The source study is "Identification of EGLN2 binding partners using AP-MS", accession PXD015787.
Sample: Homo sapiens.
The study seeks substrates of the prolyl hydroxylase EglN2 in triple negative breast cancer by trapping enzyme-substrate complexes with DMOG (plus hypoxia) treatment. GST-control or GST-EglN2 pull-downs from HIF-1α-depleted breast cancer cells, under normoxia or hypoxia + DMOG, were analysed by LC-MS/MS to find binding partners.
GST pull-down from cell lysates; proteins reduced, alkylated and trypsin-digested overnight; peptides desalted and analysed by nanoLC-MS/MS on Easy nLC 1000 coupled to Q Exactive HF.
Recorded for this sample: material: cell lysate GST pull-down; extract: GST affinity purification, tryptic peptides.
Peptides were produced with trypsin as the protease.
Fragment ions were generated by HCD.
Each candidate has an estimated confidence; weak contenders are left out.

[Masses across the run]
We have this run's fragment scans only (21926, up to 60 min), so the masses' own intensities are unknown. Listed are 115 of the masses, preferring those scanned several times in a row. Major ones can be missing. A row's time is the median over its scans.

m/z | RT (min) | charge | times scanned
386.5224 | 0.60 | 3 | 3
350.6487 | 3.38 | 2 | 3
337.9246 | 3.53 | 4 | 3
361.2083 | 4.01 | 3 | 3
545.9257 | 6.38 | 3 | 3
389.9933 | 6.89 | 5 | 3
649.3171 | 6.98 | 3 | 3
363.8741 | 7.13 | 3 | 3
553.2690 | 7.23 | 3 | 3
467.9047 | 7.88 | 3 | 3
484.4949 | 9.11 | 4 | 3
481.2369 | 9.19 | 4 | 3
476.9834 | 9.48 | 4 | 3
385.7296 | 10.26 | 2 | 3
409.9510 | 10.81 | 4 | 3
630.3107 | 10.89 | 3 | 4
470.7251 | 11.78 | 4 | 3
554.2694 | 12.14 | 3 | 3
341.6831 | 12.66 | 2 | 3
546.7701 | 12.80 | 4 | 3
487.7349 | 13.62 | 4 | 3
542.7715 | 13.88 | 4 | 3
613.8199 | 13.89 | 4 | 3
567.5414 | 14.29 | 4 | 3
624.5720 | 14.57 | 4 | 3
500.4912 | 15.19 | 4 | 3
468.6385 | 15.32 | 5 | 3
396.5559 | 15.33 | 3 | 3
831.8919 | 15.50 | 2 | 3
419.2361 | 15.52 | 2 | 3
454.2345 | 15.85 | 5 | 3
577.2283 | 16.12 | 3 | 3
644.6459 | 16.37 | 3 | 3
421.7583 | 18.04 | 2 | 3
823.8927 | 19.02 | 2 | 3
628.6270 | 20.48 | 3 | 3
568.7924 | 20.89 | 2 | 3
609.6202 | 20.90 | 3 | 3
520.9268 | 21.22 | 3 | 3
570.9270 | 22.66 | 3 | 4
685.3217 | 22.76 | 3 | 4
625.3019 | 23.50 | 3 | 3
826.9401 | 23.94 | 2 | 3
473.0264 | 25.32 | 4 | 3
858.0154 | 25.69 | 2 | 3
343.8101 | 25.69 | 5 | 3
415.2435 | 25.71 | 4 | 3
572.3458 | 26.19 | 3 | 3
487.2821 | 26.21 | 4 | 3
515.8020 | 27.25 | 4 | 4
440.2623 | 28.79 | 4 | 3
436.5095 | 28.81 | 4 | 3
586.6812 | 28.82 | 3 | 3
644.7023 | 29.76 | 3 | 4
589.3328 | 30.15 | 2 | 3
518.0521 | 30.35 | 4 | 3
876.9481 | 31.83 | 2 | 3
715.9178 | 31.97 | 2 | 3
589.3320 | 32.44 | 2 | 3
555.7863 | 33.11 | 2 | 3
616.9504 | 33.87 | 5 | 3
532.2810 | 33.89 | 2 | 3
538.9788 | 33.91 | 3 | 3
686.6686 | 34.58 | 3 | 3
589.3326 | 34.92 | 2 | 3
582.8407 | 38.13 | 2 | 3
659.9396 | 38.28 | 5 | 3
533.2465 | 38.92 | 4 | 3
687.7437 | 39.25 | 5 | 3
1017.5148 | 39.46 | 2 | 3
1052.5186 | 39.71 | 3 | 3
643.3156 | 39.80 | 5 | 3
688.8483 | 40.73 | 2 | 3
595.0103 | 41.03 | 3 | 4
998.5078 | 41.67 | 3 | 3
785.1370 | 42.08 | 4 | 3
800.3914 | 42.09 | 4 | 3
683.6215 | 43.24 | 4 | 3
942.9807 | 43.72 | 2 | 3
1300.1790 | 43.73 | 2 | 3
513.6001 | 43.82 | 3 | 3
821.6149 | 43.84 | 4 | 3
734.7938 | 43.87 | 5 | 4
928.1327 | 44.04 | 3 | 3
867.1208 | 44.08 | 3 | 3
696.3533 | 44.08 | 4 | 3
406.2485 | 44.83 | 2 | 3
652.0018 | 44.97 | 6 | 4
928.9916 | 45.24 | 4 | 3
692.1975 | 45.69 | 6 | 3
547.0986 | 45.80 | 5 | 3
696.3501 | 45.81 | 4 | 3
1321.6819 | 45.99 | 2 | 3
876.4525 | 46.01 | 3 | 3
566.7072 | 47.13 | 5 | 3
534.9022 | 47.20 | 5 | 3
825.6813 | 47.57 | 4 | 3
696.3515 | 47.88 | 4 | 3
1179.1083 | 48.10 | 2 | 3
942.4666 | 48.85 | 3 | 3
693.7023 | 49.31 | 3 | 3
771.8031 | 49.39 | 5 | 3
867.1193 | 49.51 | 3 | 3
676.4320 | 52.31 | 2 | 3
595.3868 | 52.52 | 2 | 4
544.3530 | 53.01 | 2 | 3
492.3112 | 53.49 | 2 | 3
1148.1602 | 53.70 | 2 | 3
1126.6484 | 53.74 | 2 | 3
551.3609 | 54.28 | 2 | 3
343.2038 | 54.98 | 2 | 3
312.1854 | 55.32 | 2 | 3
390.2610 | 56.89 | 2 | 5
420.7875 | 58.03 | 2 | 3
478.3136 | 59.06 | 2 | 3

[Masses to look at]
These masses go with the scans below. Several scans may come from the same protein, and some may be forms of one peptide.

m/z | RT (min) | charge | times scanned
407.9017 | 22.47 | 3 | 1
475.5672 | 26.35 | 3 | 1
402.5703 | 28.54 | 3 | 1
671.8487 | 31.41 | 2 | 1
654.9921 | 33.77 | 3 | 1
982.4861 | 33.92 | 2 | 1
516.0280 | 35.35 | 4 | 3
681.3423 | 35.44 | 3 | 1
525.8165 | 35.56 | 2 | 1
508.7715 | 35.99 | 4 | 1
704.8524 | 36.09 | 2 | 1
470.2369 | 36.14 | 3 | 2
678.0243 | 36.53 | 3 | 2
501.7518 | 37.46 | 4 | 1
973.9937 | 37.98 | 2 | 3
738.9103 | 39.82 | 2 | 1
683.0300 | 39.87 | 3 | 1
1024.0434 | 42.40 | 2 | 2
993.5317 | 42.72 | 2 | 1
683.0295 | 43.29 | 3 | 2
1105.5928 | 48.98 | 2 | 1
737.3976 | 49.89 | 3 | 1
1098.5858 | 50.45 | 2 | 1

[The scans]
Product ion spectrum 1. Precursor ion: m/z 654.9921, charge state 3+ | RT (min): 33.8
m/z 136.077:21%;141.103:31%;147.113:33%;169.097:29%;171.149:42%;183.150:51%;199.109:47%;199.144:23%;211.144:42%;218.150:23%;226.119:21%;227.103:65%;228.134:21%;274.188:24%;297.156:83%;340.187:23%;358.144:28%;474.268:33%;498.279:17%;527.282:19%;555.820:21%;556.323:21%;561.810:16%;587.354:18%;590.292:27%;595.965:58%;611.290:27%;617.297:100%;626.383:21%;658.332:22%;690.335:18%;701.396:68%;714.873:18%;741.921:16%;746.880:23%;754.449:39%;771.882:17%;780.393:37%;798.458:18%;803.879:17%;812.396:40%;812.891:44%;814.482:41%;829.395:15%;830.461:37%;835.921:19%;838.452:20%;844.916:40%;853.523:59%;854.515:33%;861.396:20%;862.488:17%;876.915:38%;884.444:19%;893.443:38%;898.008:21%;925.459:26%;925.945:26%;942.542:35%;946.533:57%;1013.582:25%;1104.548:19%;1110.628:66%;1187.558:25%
Rank 1: LPEMLKM(+15.99)FEDRLC(+57.02)HK [good, 90%]
Protein: Glutathione S-transferase class-mu 26 kDa isozyme (P08515, Schistosoma japonicum)
Labelled peaks: y1+ = 147.11; a2+ = 183.15; b2+ = 211.14; b3+ = 340.19; y14+++ = 617.30; y10-CH4SO++ = 658.33; y10++ = 690.34; y11-CH4SO++ = 714.87; y11++ = 746.88; y12-CH4SO++ = 780.39; y12-NH3++ = 803.88; y12++ = 812.40; y12++ M+1 = 812.89; y13-CH4SO++ = 844.92; y13++ = 876.92; y9-CH4SO+ = 1187.56

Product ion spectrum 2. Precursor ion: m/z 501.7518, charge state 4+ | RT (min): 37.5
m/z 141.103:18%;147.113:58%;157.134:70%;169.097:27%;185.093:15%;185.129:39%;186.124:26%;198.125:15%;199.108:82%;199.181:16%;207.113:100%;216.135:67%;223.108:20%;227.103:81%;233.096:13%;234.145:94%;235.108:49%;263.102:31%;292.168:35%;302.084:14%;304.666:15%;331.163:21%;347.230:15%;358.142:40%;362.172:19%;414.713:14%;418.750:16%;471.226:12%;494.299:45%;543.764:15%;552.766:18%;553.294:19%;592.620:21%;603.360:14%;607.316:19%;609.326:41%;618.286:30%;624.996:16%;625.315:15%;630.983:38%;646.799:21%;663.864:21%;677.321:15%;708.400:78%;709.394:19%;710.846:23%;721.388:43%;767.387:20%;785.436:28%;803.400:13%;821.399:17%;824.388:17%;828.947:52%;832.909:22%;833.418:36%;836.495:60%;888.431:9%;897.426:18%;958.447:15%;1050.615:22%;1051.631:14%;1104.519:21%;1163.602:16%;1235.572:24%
Against scan 1, this peptide measures about 41.02 Da heavier. Shared peaks include that scan's y1+. Shifted by that mass, divided by the ion's charge: that scan's y10++ to 710.85, y11++ to 767.39, y12++ to 832.91, y13++ to 897.43, y14+++ to 630.98.
Rank 1: LPEMLK(+57.02)MFEDRLC(+57.02)HK [good, 85%]
Protein: Glutathione S-transferase class-mu 26 kDa isozyme (P08515, Schistosoma japonicum)
Labelled peaks: y1+ = 147.11; y6++ = 414.71; b4+ = 471.23; y8-H2O++ = 543.76; y8++ = 552.77; y9++ = 618.29; y14+++ = 630.98; y10++ = 710.85; y11++ = 767.39; y12-NH3++ = 824.39; y12++ = 832.91; y12++ M+1 = 833.42; y13-H2O++ = 888.43; y13++ = 897.43; y8+ = 1104.52; y9+ = 1235.57

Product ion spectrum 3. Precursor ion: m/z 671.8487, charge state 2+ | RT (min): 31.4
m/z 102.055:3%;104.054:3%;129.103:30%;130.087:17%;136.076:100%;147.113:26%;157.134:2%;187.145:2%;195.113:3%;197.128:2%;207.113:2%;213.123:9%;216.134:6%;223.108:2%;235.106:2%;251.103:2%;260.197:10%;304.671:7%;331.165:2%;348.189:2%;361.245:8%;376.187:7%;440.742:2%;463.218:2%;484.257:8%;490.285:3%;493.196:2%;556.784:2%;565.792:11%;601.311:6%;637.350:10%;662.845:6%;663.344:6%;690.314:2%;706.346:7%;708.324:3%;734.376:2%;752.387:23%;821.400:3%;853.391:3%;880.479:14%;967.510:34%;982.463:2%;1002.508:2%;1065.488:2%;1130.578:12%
Rank 1: (+27.99)-IAYSKDFETLK [good, 85%]
Protein: Glutathione S-transferase class-mu 26 kDa isozyme (P08515, Schistosoma japonicum)
Labelled peaks: immonium E = 102.06; y1-H2O+ = 129.10; y1-NH3+ = 130.09; immonium Y = 136.08; y1+ = 147.11; b2-H2O+ = 195.11; int(AY-CO) = 207.11; b2+ = 213.12; int(SK) = 216.13; int(YS-CO) = 223.11; int(AY) = 235.11; int(YS) = 251.10; y2+ = 260.20; a3+ = 348.19; y3+ = 361.25; b3+ = 376.19; y7++ = 440.74; b4+ = 463.22; y8++ = 484.26; y4+ = 490.29; int(DFET) = 493.20; y9-H2O++ = 556.78; y9++ = 565.79; y10++ = 601.31; y5+ = 637.35; prec-H2O++ = 662.85; prec-NH3++ = 663.34; b6+ = 706.35; y6-H2O+ = 734.38; y6+ = 752.39; y7+ = 880.48; y8+ = 967.51; b8+ = 982.46; b9-H2O+ = 1065.49; y9+ = 1130.58

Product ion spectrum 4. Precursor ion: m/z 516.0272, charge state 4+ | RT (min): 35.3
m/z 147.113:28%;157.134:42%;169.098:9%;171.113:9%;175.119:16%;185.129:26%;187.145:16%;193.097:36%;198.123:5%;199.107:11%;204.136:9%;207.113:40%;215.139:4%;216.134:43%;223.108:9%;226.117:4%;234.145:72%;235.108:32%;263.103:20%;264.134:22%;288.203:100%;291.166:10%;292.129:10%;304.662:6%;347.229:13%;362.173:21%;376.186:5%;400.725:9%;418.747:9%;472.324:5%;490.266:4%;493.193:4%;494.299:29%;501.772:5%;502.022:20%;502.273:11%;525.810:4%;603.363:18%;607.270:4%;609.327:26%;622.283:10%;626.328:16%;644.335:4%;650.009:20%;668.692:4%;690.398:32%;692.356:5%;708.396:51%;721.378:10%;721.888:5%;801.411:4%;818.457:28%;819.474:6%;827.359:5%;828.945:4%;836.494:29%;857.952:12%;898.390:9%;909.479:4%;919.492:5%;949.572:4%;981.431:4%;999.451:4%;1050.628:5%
Rank 1: (+57.02)-IAYSKDFETLKVDFLSK [tentative, 45%]; alternatively IAYSK(+57.02)DFETLKVDFLSK [speculative, 20%]
Protein: Glutathione S-transferase class-mu 26 kDa isozyme (P08515, Schistosoma japonicum), if the peptide is right
Labelled peaks (best match): y1+ = 147.11; b1+ = 171.11; y2-H2O+ = 216.13; y2+ = 234.15; y3+ = 347.23; int(VDF) = 362.17; int(DFL) = 376.19; y7++ = 418.75; int(KVDF) = 490.27; int(DFET) = 493.19; y4+ = 494.30; y9++ = 525.81; y5+ = 609.33; y6+ = 708.40; y12++ = 721.38; y7-NH3+ = 819.47; y14++ = 828.95; y7+ = 836.49; b14++ = 857.95; y8+ = 949.57; y9+ = 1050.63

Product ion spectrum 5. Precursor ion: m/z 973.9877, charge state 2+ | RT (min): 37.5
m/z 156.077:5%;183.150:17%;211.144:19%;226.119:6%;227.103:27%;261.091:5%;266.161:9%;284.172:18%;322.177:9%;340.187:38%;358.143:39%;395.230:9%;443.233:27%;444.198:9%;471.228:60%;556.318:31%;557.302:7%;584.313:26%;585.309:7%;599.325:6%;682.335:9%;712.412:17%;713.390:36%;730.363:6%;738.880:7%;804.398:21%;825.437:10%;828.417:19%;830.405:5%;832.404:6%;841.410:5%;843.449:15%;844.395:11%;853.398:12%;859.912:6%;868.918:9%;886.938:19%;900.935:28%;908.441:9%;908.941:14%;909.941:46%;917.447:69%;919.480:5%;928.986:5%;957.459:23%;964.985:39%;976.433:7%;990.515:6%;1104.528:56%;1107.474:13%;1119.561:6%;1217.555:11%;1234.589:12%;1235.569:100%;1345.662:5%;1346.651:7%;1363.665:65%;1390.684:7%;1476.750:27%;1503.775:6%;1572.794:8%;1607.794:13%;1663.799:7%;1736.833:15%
Compared with scan 2, the neutral mass is about 57.02 Da lighter. The peaks in common include scan 2's b4+, y8+ and y9+. Moved by the same mass, divided by the ion's charge: scan 2's y10++ to 682.34, y11++ to 738.88, y12++ to 804.40, y13++ to 868.92.
Rank 1: LPEMLKMFEDRLC(+57.02)HK [firm, 99%]
Protein: Glutathione S-transferase class-mu 26 kDa isozyme (P08515, Schistosoma japonicum)
Labelled peaks: a2+ = 183.15; b2+ = 211.14; int(PE) = 227.10; int(EM) = 261.09; y2-H2O+ = 266.16; y2+ = 284.17; b3-H2O+ = 322.18; b3+ = 340.19; int(PEM) = 358.14; a4+ = 443.23; b4+ = 471.23; a5+ = 556.32; b5+ = 584.31; int(PEMLK) = 599.33; y10++ = 682.34; b6+ = 712.41; y5+ = 713.39; y11-NH3++ = 730.36; y11++ = 738.88; y12++ = 804.40; b7-H2O+ = 825.44; y6+ = 828.42; b13++ = 832.40; b7+ = 843.45; y13-H2O++ = 859.91; y13++ = 868.92; b14++ = 900.94; y14-H2O++ = 908.44; y14-NH3++ = 908.94; y14++ = 917.45; y7+ = 957.46; prec-H2O++ = 964.99; b8+ = 990.52; y8+ = 1104.53; b9+ = 1119.56; b10-NH3+ = 1217.56; b10+ = 1234.59; y9+ = 1235.57; y10-H2O+ = 1345.66; y10+ = 1363.67; b11+ = 1390.68; y11+ = 1476.75; b12+ = 1503.78; y12+ = 1607.79; b13+ = 1663.80; y13+ = 1736.83

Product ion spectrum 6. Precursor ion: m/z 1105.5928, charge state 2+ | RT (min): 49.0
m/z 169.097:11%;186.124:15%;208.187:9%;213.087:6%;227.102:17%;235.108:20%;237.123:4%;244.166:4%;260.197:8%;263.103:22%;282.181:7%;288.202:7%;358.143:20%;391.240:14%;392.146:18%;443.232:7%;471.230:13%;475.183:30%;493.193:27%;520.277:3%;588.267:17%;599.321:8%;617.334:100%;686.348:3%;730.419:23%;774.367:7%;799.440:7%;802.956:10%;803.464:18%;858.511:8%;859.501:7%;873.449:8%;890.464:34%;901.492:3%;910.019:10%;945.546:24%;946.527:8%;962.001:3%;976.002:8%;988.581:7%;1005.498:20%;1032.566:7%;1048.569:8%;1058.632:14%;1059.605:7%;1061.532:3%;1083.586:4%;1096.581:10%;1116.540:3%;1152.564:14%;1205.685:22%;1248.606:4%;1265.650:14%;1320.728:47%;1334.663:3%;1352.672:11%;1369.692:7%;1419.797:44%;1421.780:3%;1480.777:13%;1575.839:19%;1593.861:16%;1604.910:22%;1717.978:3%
Rank 1: DFETLK(+57.02)VDFLSKLPEMLK [good, 90%]
Protein: Glutathione S-transferase class-mu 26 kDa isozyme (P08515, Schistosoma japonicum)
Labelled peaks: int(PE) = 227.10; a2+ = 235.11; y2+ = 260.20; b2+ = 263.10; int(PEM) = 358.14; y3+ = 391.24; b3+ = 392.15; int(LPEM) = 471.23; b4-H2O+ = 475.18; b4+ = 493.19; y4+ = 520.28; b5-H2O+ = 588.27; y5-H2O+ = 599.32; y5+ = 617.33; y6+ = 730.42; b6-NH3+ = 774.37; y13++ = 802.96; y13++ M+1 = 803.46; y7+ = 858.51; y14++ = 859.50; b7-NH3+ = 873.45; b7+ = 890.46; y15++ = 910.02; y8+ = 945.55; b16++ = 976.00; b8+ = 1005.50; y9+ = 1058.63; prec-H2O++ = 1096.58; b9+ = 1152.56; y10+ = 1205.69; b10-NH3+ = 1248.61; b10+ = 1265.65; y11+ = 1320.73; b11-H2O+ = 1334.66; b11+ = 1352.67; y12+ = 1419.80; b12+ = 1480.78; b13-H2O+ = 1575.84; b13+ = 1593.86; y13+ = 1604.91; y14+ = 1717.98

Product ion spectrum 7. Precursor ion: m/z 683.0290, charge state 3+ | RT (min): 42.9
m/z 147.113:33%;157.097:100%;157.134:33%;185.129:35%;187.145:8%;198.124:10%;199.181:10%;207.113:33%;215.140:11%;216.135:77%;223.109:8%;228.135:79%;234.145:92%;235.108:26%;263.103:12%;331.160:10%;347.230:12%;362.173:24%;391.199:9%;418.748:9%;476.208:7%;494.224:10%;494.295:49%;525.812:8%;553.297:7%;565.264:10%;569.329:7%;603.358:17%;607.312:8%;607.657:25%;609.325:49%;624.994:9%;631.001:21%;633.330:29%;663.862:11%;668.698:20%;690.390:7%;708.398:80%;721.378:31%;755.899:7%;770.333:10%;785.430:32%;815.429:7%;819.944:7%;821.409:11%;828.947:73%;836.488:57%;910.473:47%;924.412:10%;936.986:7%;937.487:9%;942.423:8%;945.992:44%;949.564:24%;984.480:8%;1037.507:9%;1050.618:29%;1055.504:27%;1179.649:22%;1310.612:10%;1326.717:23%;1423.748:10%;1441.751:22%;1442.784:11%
Rank 1: (+43.01)-IAYSKDFETLKVDFLSK [good, 90%]
Protein: Glutathione S-transferase class-mu 26 kDa isozyme (P08515, Schistosoma japonicum)
Labelled peaks: y1+ = 147.11; b1+ = 157.10; int(TL-CO) = 187.15; int(AY-CO) = 207.11; int(TL) = 215.14; y2-H2O+ = 216.14; b2+ = 228.14; y2+ = 234.15; int(AY) = 235.11; int(DF) = 263.10; int(SKD) = 331.16; y3+ = 347.23; int(VDF) = 362.17; b3+ = 391.20; y7++ = 418.75; int(YSKD) = 494.22; y4+ = 494.30; y9++ = 525.81; y5+ = 609.33; y16+++ = 631.00; y11++ = 663.86; y6-H2O+ = 690.39; y6+ = 708.40; y12++ = 721.38; y13++ = 785.43; y14-H2O++ = 819.94; y14++ = 828.95; y7+ = 836.49; y15++ = 910.47; y16-H2O++ = 936.99; y16-NH3++ = 937.49; y16++ = 945.99; y8+ = 949.56; y9+ = 1050.62; y10+ = 1179.65; y11+ = 1326.72; y12-H2O+ = 1423.75; y12+ = 1441.75

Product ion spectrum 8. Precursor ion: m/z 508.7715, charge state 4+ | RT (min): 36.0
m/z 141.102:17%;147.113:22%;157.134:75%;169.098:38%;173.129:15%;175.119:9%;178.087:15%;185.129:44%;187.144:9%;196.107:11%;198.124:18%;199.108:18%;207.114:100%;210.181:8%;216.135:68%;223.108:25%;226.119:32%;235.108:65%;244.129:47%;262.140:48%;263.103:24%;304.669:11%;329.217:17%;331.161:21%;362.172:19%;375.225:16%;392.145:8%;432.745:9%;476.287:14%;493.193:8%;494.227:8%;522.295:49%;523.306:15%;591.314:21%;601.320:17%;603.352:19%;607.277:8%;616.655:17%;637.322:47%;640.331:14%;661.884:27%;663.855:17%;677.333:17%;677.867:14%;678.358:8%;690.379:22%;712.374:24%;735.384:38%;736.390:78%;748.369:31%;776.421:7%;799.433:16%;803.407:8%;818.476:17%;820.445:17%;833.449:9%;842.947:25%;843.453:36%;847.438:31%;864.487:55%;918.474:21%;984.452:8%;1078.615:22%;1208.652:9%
Rank 1: IAYSKDFETLKVDFLS(+27.99)K [good, 90%]
Protein: Glutathione S-transferase class-mu 26 kDa isozyme (P08515, Schistosoma japonicum)
Labelled peaks: y1+ = 147.11; a2+ = 157.13; b2+ = 185.13; int(SK-H2O) = 198.12; int(AY-CO) = 207.11; int(SK) = 216.14; int(AY) = 235.11; y2-H2O+ = 244.13; y2+ = 262.14; int(DF) = 263.10; b6-NH3++ = 331.16; int(VDF) = 362.17; y3+ = 375.23; int(DFE) = 392.15; y7++ = 432.75; int(DFET) = 493.19; int(YSKD) = 494.23; y4+ = 522.30; y15+++ = 616.66; y5+ = 637.32; y16+++ = 640.33; y11++ = 677.87; y12++ = 735.38; y6+ = 736.39; y13++ = 799.43; y14++ = 842.95; y14++ M+1 = 843.45; y7+ = 864.49; y9+ = 1078.62

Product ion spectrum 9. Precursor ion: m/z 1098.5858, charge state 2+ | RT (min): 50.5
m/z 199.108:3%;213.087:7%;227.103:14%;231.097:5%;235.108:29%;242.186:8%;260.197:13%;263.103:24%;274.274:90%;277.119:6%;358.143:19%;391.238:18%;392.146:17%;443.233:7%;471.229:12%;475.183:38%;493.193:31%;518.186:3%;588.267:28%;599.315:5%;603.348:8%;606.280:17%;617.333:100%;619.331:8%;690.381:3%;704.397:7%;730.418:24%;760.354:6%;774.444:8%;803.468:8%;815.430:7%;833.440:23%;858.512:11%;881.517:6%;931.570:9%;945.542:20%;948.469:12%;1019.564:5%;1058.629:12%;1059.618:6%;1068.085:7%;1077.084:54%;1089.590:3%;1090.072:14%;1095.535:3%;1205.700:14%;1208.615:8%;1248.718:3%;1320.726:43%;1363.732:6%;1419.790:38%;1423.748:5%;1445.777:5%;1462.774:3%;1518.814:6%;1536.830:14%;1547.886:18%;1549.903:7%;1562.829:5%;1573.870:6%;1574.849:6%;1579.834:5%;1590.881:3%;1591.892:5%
Rank 1: unassigned

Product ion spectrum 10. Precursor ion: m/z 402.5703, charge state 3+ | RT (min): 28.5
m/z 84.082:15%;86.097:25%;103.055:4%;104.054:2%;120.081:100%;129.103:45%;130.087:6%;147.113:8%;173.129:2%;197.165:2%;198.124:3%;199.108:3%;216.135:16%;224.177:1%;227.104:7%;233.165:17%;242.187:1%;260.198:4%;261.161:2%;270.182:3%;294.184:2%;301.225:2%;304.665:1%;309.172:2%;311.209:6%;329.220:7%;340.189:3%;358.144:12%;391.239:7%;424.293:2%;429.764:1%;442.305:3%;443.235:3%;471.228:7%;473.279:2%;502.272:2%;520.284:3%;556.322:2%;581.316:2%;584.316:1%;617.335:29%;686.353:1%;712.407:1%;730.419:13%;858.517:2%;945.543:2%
Compared with scan 6, this peptide measures about 1004.48 Da lighter. Shared peaks include scan 6's y2+, y3+, y4+, y5+, y6+, y7+ and y8+. Moved by the same mass: that scan's b10+ to 261.16 (b2+ here).
Rank 1: FLSKLPEMLK [firm, 99%]
Protein: Glutathione S-transferase class-mu 26 kDa isozyme (P08515, Schistosoma japonicum)
Labelled peaks: immonium K-NH3 = 84.08; immonium L/I = 86.10; immonium M = 104.05; immonium F = 120.08; y1-H2O+ = 129.10; y1-NH3+ = 130.09; y1+ = 147.11; int(SK-H2O) = 198.12; int(PE-CO) = 199.11; int(SK) = 216.14; int(PE) = 227.10; a2+ = 233.17; y2-H2O+ = 242.19; y2+ = 260.20; b2+ = 261.16; y5++ = 309.17; int(LSK-H2O) = 311.21; int(LSK) = 329.22; int(LPE) = 340.19; int(PEM) = 358.14; y3+ = 391.24; y7++ = 429.76; int(LSKL) = 442.31; int(LPEM) = 471.23; y8++ = 473.28; y4-H2O+ = 502.27; y4+ = 520.28; y5+ = 617.34; y6-H2O+ = 712.41; y6+ = 730.42; y7+ = 858.52; y8+ = 945.54

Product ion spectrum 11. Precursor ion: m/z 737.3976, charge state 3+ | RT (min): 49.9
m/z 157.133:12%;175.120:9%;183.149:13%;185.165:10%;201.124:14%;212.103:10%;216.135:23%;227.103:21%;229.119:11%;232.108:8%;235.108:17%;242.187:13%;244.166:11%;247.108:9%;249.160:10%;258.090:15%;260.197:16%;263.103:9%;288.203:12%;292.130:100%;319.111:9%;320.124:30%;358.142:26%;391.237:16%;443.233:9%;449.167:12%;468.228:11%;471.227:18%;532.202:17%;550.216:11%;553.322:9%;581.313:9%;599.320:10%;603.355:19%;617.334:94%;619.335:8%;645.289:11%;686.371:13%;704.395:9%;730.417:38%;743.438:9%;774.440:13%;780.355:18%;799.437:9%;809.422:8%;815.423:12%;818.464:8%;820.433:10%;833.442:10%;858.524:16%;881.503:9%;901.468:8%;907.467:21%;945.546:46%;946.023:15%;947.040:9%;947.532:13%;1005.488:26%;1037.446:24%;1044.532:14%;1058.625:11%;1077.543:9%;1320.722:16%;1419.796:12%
The same neutral mass as scan 6, in a different charge state. A modification may sit on another residue here, which would move the fragments between the two sites. Shared peaks include scan 6's y3+, y5+, y6+, y7+, y8+, y9+, y11+ and y12+.
Rank 1: (+57.02)-DFETLKVDFLSKLPEMLK [tentative, 60%]; alternatively D(+57.02)FETLKVDFLSKLPEMLK [speculative, 15%]
Protein: Glutathione S-transferase class-mu 26 kDa isozyme (P08515, Schistosoma japonicum), if the peptide is right
Labelled peaks (best match): int(LS) = 201.12; int(SK) = 216.14; int(PE) = 227.10; int(DF-CO) = 235.11; y2-H2O+ = 242.19; y2+ = 260.20; int(DF) = 263.10; a2+ = 292.13; b2+ = 320.12; int(PEM) = 358.14; y3+ = 391.24; b3+ = 449.17; int(LPEM) = 471.23; b4-H2O+ = 532.20; b4+ = 550.22; y5-H2O+ = 599.32; y10++ = 603.36; y5+ = 617.33; b5-H2O+ = 645.29; y6+ = 730.42; y13++ = 774.44; y7+ = 858.52; y15++ = 881.50; b15-H2O++ = 901.47; y8+ = 945.55; y16++ = 946.02; b8+ = 1005.49; y9+ = 1058.63; y11+ = 1320.72; y12+ = 1419.80

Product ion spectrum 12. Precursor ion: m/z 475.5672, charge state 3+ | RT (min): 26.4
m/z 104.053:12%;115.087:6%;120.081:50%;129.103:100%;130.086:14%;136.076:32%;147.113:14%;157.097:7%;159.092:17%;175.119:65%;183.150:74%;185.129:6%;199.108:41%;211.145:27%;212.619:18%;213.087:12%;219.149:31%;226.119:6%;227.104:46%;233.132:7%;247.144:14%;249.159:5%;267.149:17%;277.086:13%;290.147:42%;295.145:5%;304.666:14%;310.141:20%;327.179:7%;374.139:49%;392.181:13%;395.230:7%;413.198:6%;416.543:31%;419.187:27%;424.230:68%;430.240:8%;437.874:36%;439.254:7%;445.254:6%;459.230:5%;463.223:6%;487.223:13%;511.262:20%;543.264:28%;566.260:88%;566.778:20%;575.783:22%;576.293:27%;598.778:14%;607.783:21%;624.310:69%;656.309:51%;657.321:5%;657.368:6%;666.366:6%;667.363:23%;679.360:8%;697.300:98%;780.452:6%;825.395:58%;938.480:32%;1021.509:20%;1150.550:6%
Against scan 1, this peptide measures about 538.27 Da lighter. Recurring here: that scan's b2+. Moved by the same mass, divided by the ion's charge: scan 1's y12++ to 543.26 (y8++ here), y13++ to 607.78 (y9++ here), y14+++ to 437.87 (y10+++ here).
Rank 1: LPEM(+15.99)LKMFEDR [firm, 99%]
Protein: Glutathione S-transferase class-mu 26 kDa isozyme (P08515, Schistosoma japonicum)
Labelled peaks: immonium M = 104.05; immonium F = 120.08; y1+ = 175.12; a2+ = 183.15; int(PE-CO) = 199.11; b2+ = 211.15; int(PE) = 227.10; int(EM(+15.99)) = 277.09; y2+ = 290.15; int(PEM(+15.99)) = 374.14; y6++ = 413.20; y3+ = 419.19; y10+++ = 437.87; a4+ = 459.23; b4+ = 487.22; y8-CH4SO++ = 511.26; y8++ = 543.26; y4+ = 566.26; y9-CH4SO++ = 575.78; y9-H2O++ = 598.78; y9++ = 607.78; y10-CH4SO++ = 624.31; y10++ = 656.31; y5+ = 697.30; y6+ = 825.40; y7+ = 938.48

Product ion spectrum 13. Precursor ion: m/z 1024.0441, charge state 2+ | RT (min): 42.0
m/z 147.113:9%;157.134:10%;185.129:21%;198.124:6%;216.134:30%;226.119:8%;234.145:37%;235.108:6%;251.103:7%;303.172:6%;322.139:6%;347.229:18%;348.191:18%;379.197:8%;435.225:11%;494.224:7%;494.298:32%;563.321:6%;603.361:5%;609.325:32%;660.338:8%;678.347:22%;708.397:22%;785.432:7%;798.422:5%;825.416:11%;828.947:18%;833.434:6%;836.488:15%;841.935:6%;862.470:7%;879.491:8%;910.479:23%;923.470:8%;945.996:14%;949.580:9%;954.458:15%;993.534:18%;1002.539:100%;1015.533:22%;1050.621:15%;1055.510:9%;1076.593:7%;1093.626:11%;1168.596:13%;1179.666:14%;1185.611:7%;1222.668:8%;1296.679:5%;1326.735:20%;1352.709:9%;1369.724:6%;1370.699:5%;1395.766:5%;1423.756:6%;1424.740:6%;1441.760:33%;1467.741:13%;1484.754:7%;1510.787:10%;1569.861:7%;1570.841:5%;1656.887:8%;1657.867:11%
The same neutral mass as scan 7, at another charge. A modification may sit on another residue here, which would move the fragments between the two sites. Recurring here: scan 7's y1+, y2+, y3+, y4+, y5+ and y6+.
Rank 1: IAYSKDFETLK(+43.01)VDFLSK [good, 90%]
Protein: Glutathione S-transferase class-mu 26 kDa isozyme (P08515, Schistosoma japonicum)
Labelled peaks: y1+ = 147.11; a2+ = 157.13; b2+ = 185.13; y2-H2O+ = 216.13; y2+ = 234.15; int(AY) = 235.11; int(YS) = 251.10; int(AYS) = 322.14; y3+ = 347.23; b3+ = 348.19; int(YSK) = 379.20; b4+ = 435.23; int(YSKD) = 494.22; y4+ = 494.30; b5+ = 563.32; y5+ = 609.33; b6-H2O+ = 660.34; b6+ = 678.35; y6+ = 708.40; y13-NH3++ = 798.42; b7+ = 825.42; y7-NH3+ = 862.47; y7+ = 879.49; y15-NH3++ = 923.47; b8+ = 954.46; prec-NH3++ = 1015.53; b9+ = 1055.51; y9-NH3+ = 1076.59; y9+ = 1093.63; b10+ = 1168.60; y10+ = 1222.67; y11-NH3+ = 1352.71; y11+ = 1369.72; y12-NH3+ = 1467.74; y12+ = 1484.75

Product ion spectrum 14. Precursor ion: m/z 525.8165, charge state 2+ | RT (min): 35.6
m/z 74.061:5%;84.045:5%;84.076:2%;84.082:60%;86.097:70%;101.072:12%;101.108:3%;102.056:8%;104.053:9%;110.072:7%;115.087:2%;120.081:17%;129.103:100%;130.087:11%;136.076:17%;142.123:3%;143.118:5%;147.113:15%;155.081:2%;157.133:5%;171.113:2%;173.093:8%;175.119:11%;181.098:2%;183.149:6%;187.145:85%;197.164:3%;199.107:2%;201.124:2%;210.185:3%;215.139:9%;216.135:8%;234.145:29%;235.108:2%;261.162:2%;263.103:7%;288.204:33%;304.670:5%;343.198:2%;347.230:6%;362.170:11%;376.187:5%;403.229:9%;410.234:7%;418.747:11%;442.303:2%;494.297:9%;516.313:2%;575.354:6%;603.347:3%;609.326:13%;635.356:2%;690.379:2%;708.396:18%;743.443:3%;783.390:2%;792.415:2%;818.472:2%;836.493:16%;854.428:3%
Against scan 7, the neutral mass is about 996.45 Da lighter. Recurring here: scan 7's y1+, y2+, y3+, y4+, y5+, y6+, y7+ and y7++.
Rank 1: TLKVDFLSK [good, 90%]
Protein: Glutathione S-transferase class-mu 26 kDa isozyme (P08515, Schistosoma japonicum)
Labelled peaks: a1+ = 74.06; immonium K-NH3 = 84.08; immonium L/I = 86.10; immonium K = 101.11; immonium F = 120.08; y1-H2O+ = 129.10; y1-NH3+ = 130.09; y1+ = 147.11; a2+ = 187.15; int(LS) = 201.12; b2+ = 215.14; y2-H2O+ = 216.14; y2+ = 234.15; int(DF-CO) = 235.11; int(FL) = 261.16; int(DF) = 263.10; int(KVD) = 343.20; y3+ = 347.23; int(VDF) = 362.17; int(DFL) = 376.19; y7-NH3++ = 410.23; y7++ = 418.75; b4+ = 442.30; y4+ = 494.30; y5+ = 609.33; y6-H2O+ = 690.38; y6+ = 708.40; y7-H2O+ = 818.47; y7+ = 836.49

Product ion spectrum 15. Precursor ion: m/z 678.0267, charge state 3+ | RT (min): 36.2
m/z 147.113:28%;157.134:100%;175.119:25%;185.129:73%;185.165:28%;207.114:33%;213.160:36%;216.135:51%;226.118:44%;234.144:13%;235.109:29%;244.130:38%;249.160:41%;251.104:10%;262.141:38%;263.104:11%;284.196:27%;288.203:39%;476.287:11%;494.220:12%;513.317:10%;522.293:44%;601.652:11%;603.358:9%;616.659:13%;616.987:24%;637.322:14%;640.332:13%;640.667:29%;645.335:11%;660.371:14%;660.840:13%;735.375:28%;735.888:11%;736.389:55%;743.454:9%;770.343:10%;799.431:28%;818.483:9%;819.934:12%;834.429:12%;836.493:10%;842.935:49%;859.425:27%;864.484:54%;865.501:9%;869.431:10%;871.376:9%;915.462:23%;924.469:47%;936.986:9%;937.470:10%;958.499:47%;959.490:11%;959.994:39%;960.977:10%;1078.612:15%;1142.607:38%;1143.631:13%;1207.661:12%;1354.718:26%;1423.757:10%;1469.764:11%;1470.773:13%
Same neutral mass as scan 8, in a different charge state and at about the same time. Recurring here: scan 8's y4+, y5+, y6+, y7+, y9+, y12++, y13++ and y14++.
Rank 1: IAYSKDFETLKVDFLS(+27.99)K [good, 90%]
Protein: Glutathione S-transferase class-mu 26 kDa isozyme (P08515, Schistosoma japonicum)
Labelled peaks: y1+ = 147.11; a2+ = 157.13; b2+ = 185.13; int(AY-CO) = 207.11; int(SK) = 216.14; int(AY) = 235.11; y2-H2O+ = 244.13; int(YS) = 251.10; y2+ = 262.14; int(DF) = 263.10; y4+ = 522.29; y5+ = 637.32; b11-NH3++ = 640.33; y12++ = 735.38; y6+ = 736.39; y13++ = 799.43; y14-NH3++ = 834.43; y14++ = 842.94; y7+ = 864.48; y15-H2O++ = 915.46; y15++ = 924.47; y16++ = 959.99; y9+ = 1078.61; y10+ = 1207.66; y11+ = 1354.72; y12+ = 1469.76; y12+ M+1 = 1470.77

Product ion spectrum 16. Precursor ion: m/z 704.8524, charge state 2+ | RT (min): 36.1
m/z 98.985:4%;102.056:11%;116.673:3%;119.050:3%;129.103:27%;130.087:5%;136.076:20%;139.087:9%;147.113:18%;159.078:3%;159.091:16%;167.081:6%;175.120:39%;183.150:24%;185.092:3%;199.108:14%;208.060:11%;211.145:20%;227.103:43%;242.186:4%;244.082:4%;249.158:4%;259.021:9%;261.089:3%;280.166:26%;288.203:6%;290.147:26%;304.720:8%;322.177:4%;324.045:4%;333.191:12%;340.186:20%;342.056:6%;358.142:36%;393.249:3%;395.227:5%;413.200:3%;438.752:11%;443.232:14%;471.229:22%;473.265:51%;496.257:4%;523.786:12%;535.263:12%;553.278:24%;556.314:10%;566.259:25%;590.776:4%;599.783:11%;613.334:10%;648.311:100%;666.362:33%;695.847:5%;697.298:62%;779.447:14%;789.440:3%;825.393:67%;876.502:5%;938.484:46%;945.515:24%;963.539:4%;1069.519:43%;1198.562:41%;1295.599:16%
Relative to scan 12, this peptide measures about 15.99 Da lighter. Recurring here: that scan's b2+, y1+, y2+, y4+, y5+, y6+, y6++ and y7+. Moved by the same mass, divided by the ion's charge: that scan's b4+ to 471.23, y8++ to 535.26, y9++ to 599.78, y10++ to 648.31.
Rank 1: LPEMLKMFEDR [firm, 99%]
Protein: Glutathione S-transferase class-mu 26 kDa isozyme (P08515, Schistosoma japonicum)
Labelled peaks: immonium E = 102.06; y1+ = 175.12; a2+ = 183.15; int(PE-CO) = 199.11; b2+ = 211.15; int(PE) = 227.10; int(LK) = 242.19; int(EM) = 261.09; y2+ = 290.15; b3-H2O+ = 322.18; b3+ = 340.19; int(PEM) = 358.14; y6++ = 413.20; a4+ = 443.23; b4+ = 471.23; y8++ = 535.26; y4+ = 566.26; y9-H2O++ = 590.78; y9++ = 599.78; y10++ = 648.31; prec-H2O++ = 695.85; y5+ = 697.30; y6+ = 825.39; y7+ = 938.48; y8+ = 1069.52; y9+ = 1198.56; y10+ = 1295.60

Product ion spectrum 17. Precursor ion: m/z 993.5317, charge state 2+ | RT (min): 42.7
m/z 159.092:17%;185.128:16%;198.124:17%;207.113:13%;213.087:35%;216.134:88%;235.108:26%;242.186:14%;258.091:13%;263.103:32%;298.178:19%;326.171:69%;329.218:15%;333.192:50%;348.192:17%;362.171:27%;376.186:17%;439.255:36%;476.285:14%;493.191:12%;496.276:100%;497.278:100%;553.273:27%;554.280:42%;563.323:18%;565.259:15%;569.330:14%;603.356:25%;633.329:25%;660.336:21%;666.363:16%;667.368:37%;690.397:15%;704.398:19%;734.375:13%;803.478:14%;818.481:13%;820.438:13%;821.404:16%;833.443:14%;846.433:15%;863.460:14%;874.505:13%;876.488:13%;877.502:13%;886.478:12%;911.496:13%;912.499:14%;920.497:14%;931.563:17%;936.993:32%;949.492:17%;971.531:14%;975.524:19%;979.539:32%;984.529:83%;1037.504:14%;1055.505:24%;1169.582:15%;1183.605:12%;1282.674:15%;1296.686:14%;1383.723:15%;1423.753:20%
Against scan 8, the neutral mass is about 46.01 Da lighter. Shared peaks include that scan's b2+. Shifted by that mass: scan 8's y2+ to 216.13, y3+ to 329.22, y4+ to 476.29, y7+ to 818.48.
Rank 1: IAYSKDFETLKVDFLS(-18.01)K [fair, 75%]
Protein: Glutathione S-transferase class-mu 26 kDa isozyme (P08515, Schistosoma japonicum), if the peptide is right
Labelled peaks: b2+ = 185.13; y2-H2O+ = 198.12; y2+ = 216.13; y3+ = 329.22; b3+ = 348.19; int(VDF) = 362.17; int(DFL) = 376.19; y4+ = 476.29; int(DFET) = 493.19; b5+ = 563.32; b6-H2O+ = 660.34; y7+ = 818.48; y8+ = 931.56; y16++ = 936.99; prec-H2O++ = 984.53; b9-H2O+ = 1037.50; b9+ = 1055.51; b11+ = 1296.69; y12+ = 1423.75

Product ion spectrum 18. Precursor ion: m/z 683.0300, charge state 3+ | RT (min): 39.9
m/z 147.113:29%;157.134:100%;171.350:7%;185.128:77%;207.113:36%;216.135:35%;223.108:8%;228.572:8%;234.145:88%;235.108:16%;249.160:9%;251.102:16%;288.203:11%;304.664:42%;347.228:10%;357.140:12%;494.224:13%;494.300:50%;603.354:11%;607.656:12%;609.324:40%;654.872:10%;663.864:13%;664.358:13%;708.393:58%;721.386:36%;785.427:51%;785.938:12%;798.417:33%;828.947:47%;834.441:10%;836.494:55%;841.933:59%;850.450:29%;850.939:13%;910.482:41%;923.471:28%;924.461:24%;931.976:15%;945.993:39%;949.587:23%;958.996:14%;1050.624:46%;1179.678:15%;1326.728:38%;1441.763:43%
Rank 1: IAYSK(+43.01)DFETLKVDFLSK [tentative, 45%]; alternatively (+43.01)-IAYSKDFETLKVDFLSK [tentative, 45%]
Protein: Glutathione S-transferase class-mu 26 kDa isozyme (P08515, Schistosoma japonicum)
Labelled peaks (best match): y1+ = 147.11; a2+ = 157.13; b2+ = 185.13; int(AY-CO) = 207.11; y2-H2O+ = 216.14; int(YS-CO) = 223.11; y2+ = 234.15; int(AY) = 235.11; int(YS) = 251.10; y3+ = 347.23; y4+ = 494.30; y5+ = 609.32; y11-H2O++ = 654.87; y11++ = 663.86; y6+ = 708.39; y12++ = 721.39; y13-NH3++ = 798.42; y7+ = 836.49; b14-H2O++ = 841.93; y14++ = 850.45; b14++ = 850.94; y15-NH3++ = 923.47; y15++ = 931.98; y8+ = 949.59; y16-NH3++ = 959.00; y9+ = 1050.62; y10+ = 1179.68; y11+ = 1326.73; y12+ = 1441.76

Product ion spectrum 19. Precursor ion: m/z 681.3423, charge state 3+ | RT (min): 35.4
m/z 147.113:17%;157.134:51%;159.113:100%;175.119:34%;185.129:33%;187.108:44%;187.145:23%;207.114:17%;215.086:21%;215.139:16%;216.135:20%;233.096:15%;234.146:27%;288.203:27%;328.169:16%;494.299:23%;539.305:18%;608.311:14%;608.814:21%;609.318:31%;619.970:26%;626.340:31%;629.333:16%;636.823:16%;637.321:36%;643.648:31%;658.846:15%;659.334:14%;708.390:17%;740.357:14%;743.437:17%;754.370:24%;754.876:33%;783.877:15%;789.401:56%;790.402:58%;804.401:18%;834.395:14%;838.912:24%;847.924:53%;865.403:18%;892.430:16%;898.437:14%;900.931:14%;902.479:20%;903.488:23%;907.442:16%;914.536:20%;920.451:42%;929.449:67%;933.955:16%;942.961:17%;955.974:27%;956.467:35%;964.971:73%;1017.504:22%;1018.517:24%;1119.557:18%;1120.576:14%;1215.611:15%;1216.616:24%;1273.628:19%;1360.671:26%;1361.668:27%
Relative to scan 7, the neutral mass is about 5.06 Da lighter. Recurring here: that scan's y1+, y2+, y4+, y5+ and y6+.
Rank 1: IAYSKDFETLKVDFLSK and a calcium ion in place of two protons (+37.947 Da), position not fixed by the fragments [good, 90%]
Protein: Glutathione S-transferase class-mu 26 kDa isozyme (P08515, Schistosoma japonicum)
Labelled peaks: y1+ = 147.11; a2+ = 157.13; b2+ = 185.13; y2-H2O+ = 216.14; y2+ = 234.15; y4+ = 494.30; y5+ = 609.32; y15+++ = 619.97; y16+++ = 643.65; y6+ = 708.39; y12++ = 740.36; y13++ = 804.40; y14-H2O++ = 838.91; y14++ = 847.92; y15-H2O++ = 920.45; y15++ = 929.45; y16-H2O++ = 955.97; y16-NH3++ = 956.47; y16++ = 964.97

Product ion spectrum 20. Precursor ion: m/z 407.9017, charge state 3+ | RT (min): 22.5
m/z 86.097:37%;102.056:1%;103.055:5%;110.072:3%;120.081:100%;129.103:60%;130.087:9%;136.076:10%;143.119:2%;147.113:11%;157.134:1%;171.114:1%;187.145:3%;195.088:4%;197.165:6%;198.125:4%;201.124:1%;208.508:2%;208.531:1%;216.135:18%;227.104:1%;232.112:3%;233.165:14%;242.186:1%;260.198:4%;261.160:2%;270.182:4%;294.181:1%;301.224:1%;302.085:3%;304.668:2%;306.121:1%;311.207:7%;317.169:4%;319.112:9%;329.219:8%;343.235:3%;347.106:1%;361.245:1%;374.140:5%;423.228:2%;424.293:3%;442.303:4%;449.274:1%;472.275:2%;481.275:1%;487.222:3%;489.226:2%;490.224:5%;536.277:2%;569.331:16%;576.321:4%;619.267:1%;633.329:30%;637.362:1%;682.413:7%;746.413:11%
Against scan 10, the neutral mass is about 15.99 Da heavier. The peaks in common include scan 10's b2+, y1+ and y2+. Shifted by that mass, divided by the ion's charge: that scan's y4+ to 536.28, y5+ to 633.33, y5++ to 317.17, y6+ to 746.41, y8++ to 481.28.
Rank 1: FLSKLPEM(+15.99)LK [firm, 99%]
Protein: Glutathione S-transferase class-mu 26 kDa isozyme (P08515, Schistosoma japonicum)
Labelled peaks: immonium L/I = 86.10; immonium E = 102.06; immonium F = 120.08; y1-H2O+ = 129.10; y1-NH3+ = 130.09; y1+ = 147.11; int(SK-H2O) = 198.13; int(LS) = 201.12; int(SK) = 216.14; int(PE) = 227.10; a2+ = 233.17; y2-H2O+ = 242.19; y2+ = 260.20; b2+ = 261.16; int(LSK-H2O) = 311.21; y5++ = 317.17; int(LSK) = 329.22; y3-CH4SO+ = 343.24; int(PEM(+15.99)) = 374.14; int(LSKL) = 442.30; y8-CH4SO++ = 449.27; y4-CH4SO+ = 472.28; y8++ = 481.28; int(LPEM(+15.99)) = 487.22; y4+ = 536.28; y5-CH4SO+ = 569.33; y5+ = 633.33; y6-CH4SO+ = 682.41; y6+ = 746.41

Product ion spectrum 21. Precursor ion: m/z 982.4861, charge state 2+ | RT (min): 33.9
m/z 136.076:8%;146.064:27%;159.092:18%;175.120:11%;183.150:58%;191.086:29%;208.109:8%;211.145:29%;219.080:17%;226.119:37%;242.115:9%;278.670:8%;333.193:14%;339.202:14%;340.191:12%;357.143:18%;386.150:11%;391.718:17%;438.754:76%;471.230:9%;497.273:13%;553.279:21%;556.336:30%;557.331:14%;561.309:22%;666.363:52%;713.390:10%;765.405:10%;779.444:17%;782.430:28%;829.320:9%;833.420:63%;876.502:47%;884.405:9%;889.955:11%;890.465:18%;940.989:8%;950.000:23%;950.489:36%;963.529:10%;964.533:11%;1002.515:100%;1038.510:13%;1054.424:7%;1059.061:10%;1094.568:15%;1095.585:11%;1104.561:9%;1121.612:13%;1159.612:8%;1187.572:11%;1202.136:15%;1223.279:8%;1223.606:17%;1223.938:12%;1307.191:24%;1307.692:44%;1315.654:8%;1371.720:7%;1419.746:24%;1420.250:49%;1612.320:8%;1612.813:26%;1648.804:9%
Rank 1: LPEMLKM(+15.99)FEDRLC(+57.02)HK isolated at M+1 [speculative, 35%]
Protein: Glutathione S-transferase class-mu 26 kDa isozyme (P08515, Schistosoma japonicum), if the peptide is right
Labelled peaks: a2+ = 183.15; b2+ = 211.15; b3+ = 340.19; b4+ = 471.23; y5+ = 713.39; y10-CH4SO+ = 1315.65

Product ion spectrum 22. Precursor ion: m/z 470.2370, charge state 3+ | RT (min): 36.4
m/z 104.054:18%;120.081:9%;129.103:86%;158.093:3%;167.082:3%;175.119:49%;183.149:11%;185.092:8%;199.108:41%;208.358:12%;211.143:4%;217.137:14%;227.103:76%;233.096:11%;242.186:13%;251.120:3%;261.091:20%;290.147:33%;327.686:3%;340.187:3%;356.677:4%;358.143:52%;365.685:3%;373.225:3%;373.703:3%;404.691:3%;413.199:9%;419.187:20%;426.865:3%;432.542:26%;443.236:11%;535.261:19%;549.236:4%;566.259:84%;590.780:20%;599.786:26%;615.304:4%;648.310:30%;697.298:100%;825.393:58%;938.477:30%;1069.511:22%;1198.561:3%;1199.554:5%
Same neutral mass as scan 16, in a different charge state and at about the same time. Shared peaks include that scan's y6+, y6++, y7+, y8+, y8++, y9+, y9++ and y10++.
Rank 1: LPEMLKMFEDR [firm, 99%]
Protein: Glutathione S-transferase class-mu 26 kDa isozyme (P08515, Schistosoma japonicum)
Labelled peaks: immonium M = 104.05; immonium F = 120.08; y1-NH3+ = 158.09; y1+ = 175.12; a2+ = 183.15; int(PE-CO) = 199.11; b2+ = 211.14; int(PE) = 227.10; int(EM-CO) = 233.10; int(LK) = 242.19; int(EM) = 261.09; y2+ = 290.15; b3+ = 340.19; int(PEM) = 358.14; int(MLK) = 373.23; y6-NH3++ = 404.69; y6++ = 413.20; y3+ = 419.19; y10+++ = 432.54; y8++ = 535.26; y4-NH3+ = 549.24; y4+ = 566.26; y9-H2O++ = 590.78; y9++ = 599.79; y10++ = 648.31; y5+ = 697.30; y6+ = 825.39; y7+ = 938.48; y8+ = 1069.51; y9+ = 1198.56

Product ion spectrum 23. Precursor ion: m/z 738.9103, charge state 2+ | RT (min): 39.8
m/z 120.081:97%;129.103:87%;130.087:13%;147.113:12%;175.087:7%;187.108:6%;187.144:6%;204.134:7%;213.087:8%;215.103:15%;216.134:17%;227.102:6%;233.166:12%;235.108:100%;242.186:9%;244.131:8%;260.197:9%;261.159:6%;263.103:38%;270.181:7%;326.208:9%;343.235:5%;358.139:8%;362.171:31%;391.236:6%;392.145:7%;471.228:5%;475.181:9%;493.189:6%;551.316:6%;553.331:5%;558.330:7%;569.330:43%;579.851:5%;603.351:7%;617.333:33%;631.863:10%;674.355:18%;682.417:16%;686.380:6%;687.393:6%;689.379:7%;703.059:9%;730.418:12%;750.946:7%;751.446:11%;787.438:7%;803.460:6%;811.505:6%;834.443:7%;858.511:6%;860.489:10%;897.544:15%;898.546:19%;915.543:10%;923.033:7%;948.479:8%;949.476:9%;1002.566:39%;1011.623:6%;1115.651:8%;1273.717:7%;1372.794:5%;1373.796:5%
Compared with scan 10, the neutral mass is about 271.12 Da heavier. The peaks in common include that scan's y1+, y2+, y3+, y5+ and y6+.
Rank 1: VDFLSK(+57.02)LPEMLK [tentative, 60%]; alternatively VDFLSKLPE(+57.02)MLK [speculative, 5%]
Protein: Glutathione S-transferase class-mu 26 kDa isozyme (P08515, Schistosoma japonicum), if the peptide is right
Labelled peaks (best match): immonium F = 120.08; y1-H2O+ = 129.10; y1-NH3+ = 130.09; y1+ = 147.11; a2+ = 187.11; b2+ = 215.10; y2-H2O+ = 242.19; y2+ = 260.20; b3+ = 362.17; y3+ = 391.24; int(LPEM) = 471.23; y9++ = 558.33; y5+ = 617.33; y10++ = 631.86; y11++ = 689.38; y6+ = 730.42; b7+ = 860.49; y7+ = 915.54; y8+ = 1002.57; y9+ = 1115.65

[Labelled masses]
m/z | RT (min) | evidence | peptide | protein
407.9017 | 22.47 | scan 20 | FLSKLPEM(+15.99)LK | Glutathione S-transferase class-mu 26 kDa isozyme (P08515)
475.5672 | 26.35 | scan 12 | LPEM(+15.99)LKMFEDR | Glutathione S-transferase class-mu 26 kDa isozyme (P08515)
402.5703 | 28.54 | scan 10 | FLSKLPEMLK | Glutathione S-transferase class-mu 26 kDa isozyme (P08515)
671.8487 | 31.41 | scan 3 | (+27.99)-IAYSKDFETLK | Glutathione S-transferase class-mu 26 kDa isozyme (P08515)
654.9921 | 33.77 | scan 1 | LPEMLKM(+15.99)FEDRLC(+57.02)HK | Glutathione S-transferase class-mu 26 kDa isozyme (P08515)
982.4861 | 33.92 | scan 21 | LPEMLKM(+15.99)FEDRLC(+57.02)HK isolated at M+1 (only a guess) | Glutathione S-transferase class-mu 26 kDa isozyme (P08515), if the peptide is right
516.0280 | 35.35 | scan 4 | (+57.02)-IAYSKDFETLKVDFLSK (only a guess) | Glutathione S-transferase class-mu 26 kDa isozyme (P08515), if the peptide is right
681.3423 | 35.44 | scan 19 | IAYSKDFETLKVDFLSK plus a calcium ion in place of two protons (+37.947 Da), site not determined | Glutathione S-transferase class-mu 26 kDa isozyme (P08515)
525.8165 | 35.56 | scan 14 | TLKVDFLSK | Glutathione S-transferase class-mu 26 kDa isozyme (P08515)
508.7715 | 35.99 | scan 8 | IAYSKDFETLKVDFLS(+27.99)K | Glutathione S-transferase class-mu 26 kDa isozyme (P08515)
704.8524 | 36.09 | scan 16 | LPEMLKMFEDR | Glutathione S-transferase class-mu 26 kDa isozyme (P08515)
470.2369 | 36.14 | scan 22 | LPEMLKMFEDR | Glutathione S-transferase class-mu 26 kDa isozyme (P08515)
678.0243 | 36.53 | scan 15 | IAYSKDFETLKVDFLS(+27.99)K | Glutathione S-transferase class-mu 26 kDa isozyme (P08515)
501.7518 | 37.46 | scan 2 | LPEMLK(+57.02)MFEDRLC(+57.02)HK | Glutathione S-transferase class-mu 26 kDa isozyme (P08515)
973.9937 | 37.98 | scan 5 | LPEMLKMFEDRLC(+57.02)HK | Glutathione S-transferase class-mu 26 kDa isozyme (P08515)
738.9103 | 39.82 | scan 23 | VDFLSK(+57.02)LPEMLK (uncertain) | Glutathione S-transferase class-mu 26 kDa isozyme (P08515), if the peptide is right
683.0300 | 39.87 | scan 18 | IAYSK(+43.01)DFETLKVDFLSK (site uncertain) | Glutathione S-transferase class-mu 26 kDa isozyme (P08515)
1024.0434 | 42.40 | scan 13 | IAYSKDFETLK(+43.01)VDFLSK | Glutathione S-transferase class-mu 26 kDa isozyme (P08515)
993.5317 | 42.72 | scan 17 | IAYSKDFETLKVDFLS(-18.01)K (uncertain) | Glutathione S-transferase class-mu 26 kDa isozyme (P08515), if the peptide is right
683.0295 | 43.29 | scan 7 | (+43.01)-IAYSKDFETLKVDFLSK | Glutathione S-transferase class-mu 26 kDa isozyme (P08515)
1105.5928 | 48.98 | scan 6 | DFETLK(+57.02)VDFLSKLPEMLK | Glutathione S-transferase class-mu 26 kDa isozyme (P08515)
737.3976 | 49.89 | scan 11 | (+57.02)-DFETLKVDFLSKLPEMLK (uncertain) | Glutathione S-transferase class-mu 26 kDa isozyme (P08515), if the peptide is right
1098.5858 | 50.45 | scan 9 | no label | -

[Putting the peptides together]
- Scans 1, 2, 3, 5, 6, 7, 8, 10, 12, 13, 14, 15, 16, 18, 19, 20 and 22: 7 peptides of Glutathione S-transferase class-mu 26 kDa isozyme (P08515, Schistosoma japonicum). These scans cover residues 109-140 of its 218 residues. Scans 4, 11, 17, 21 and 23 may belong here too.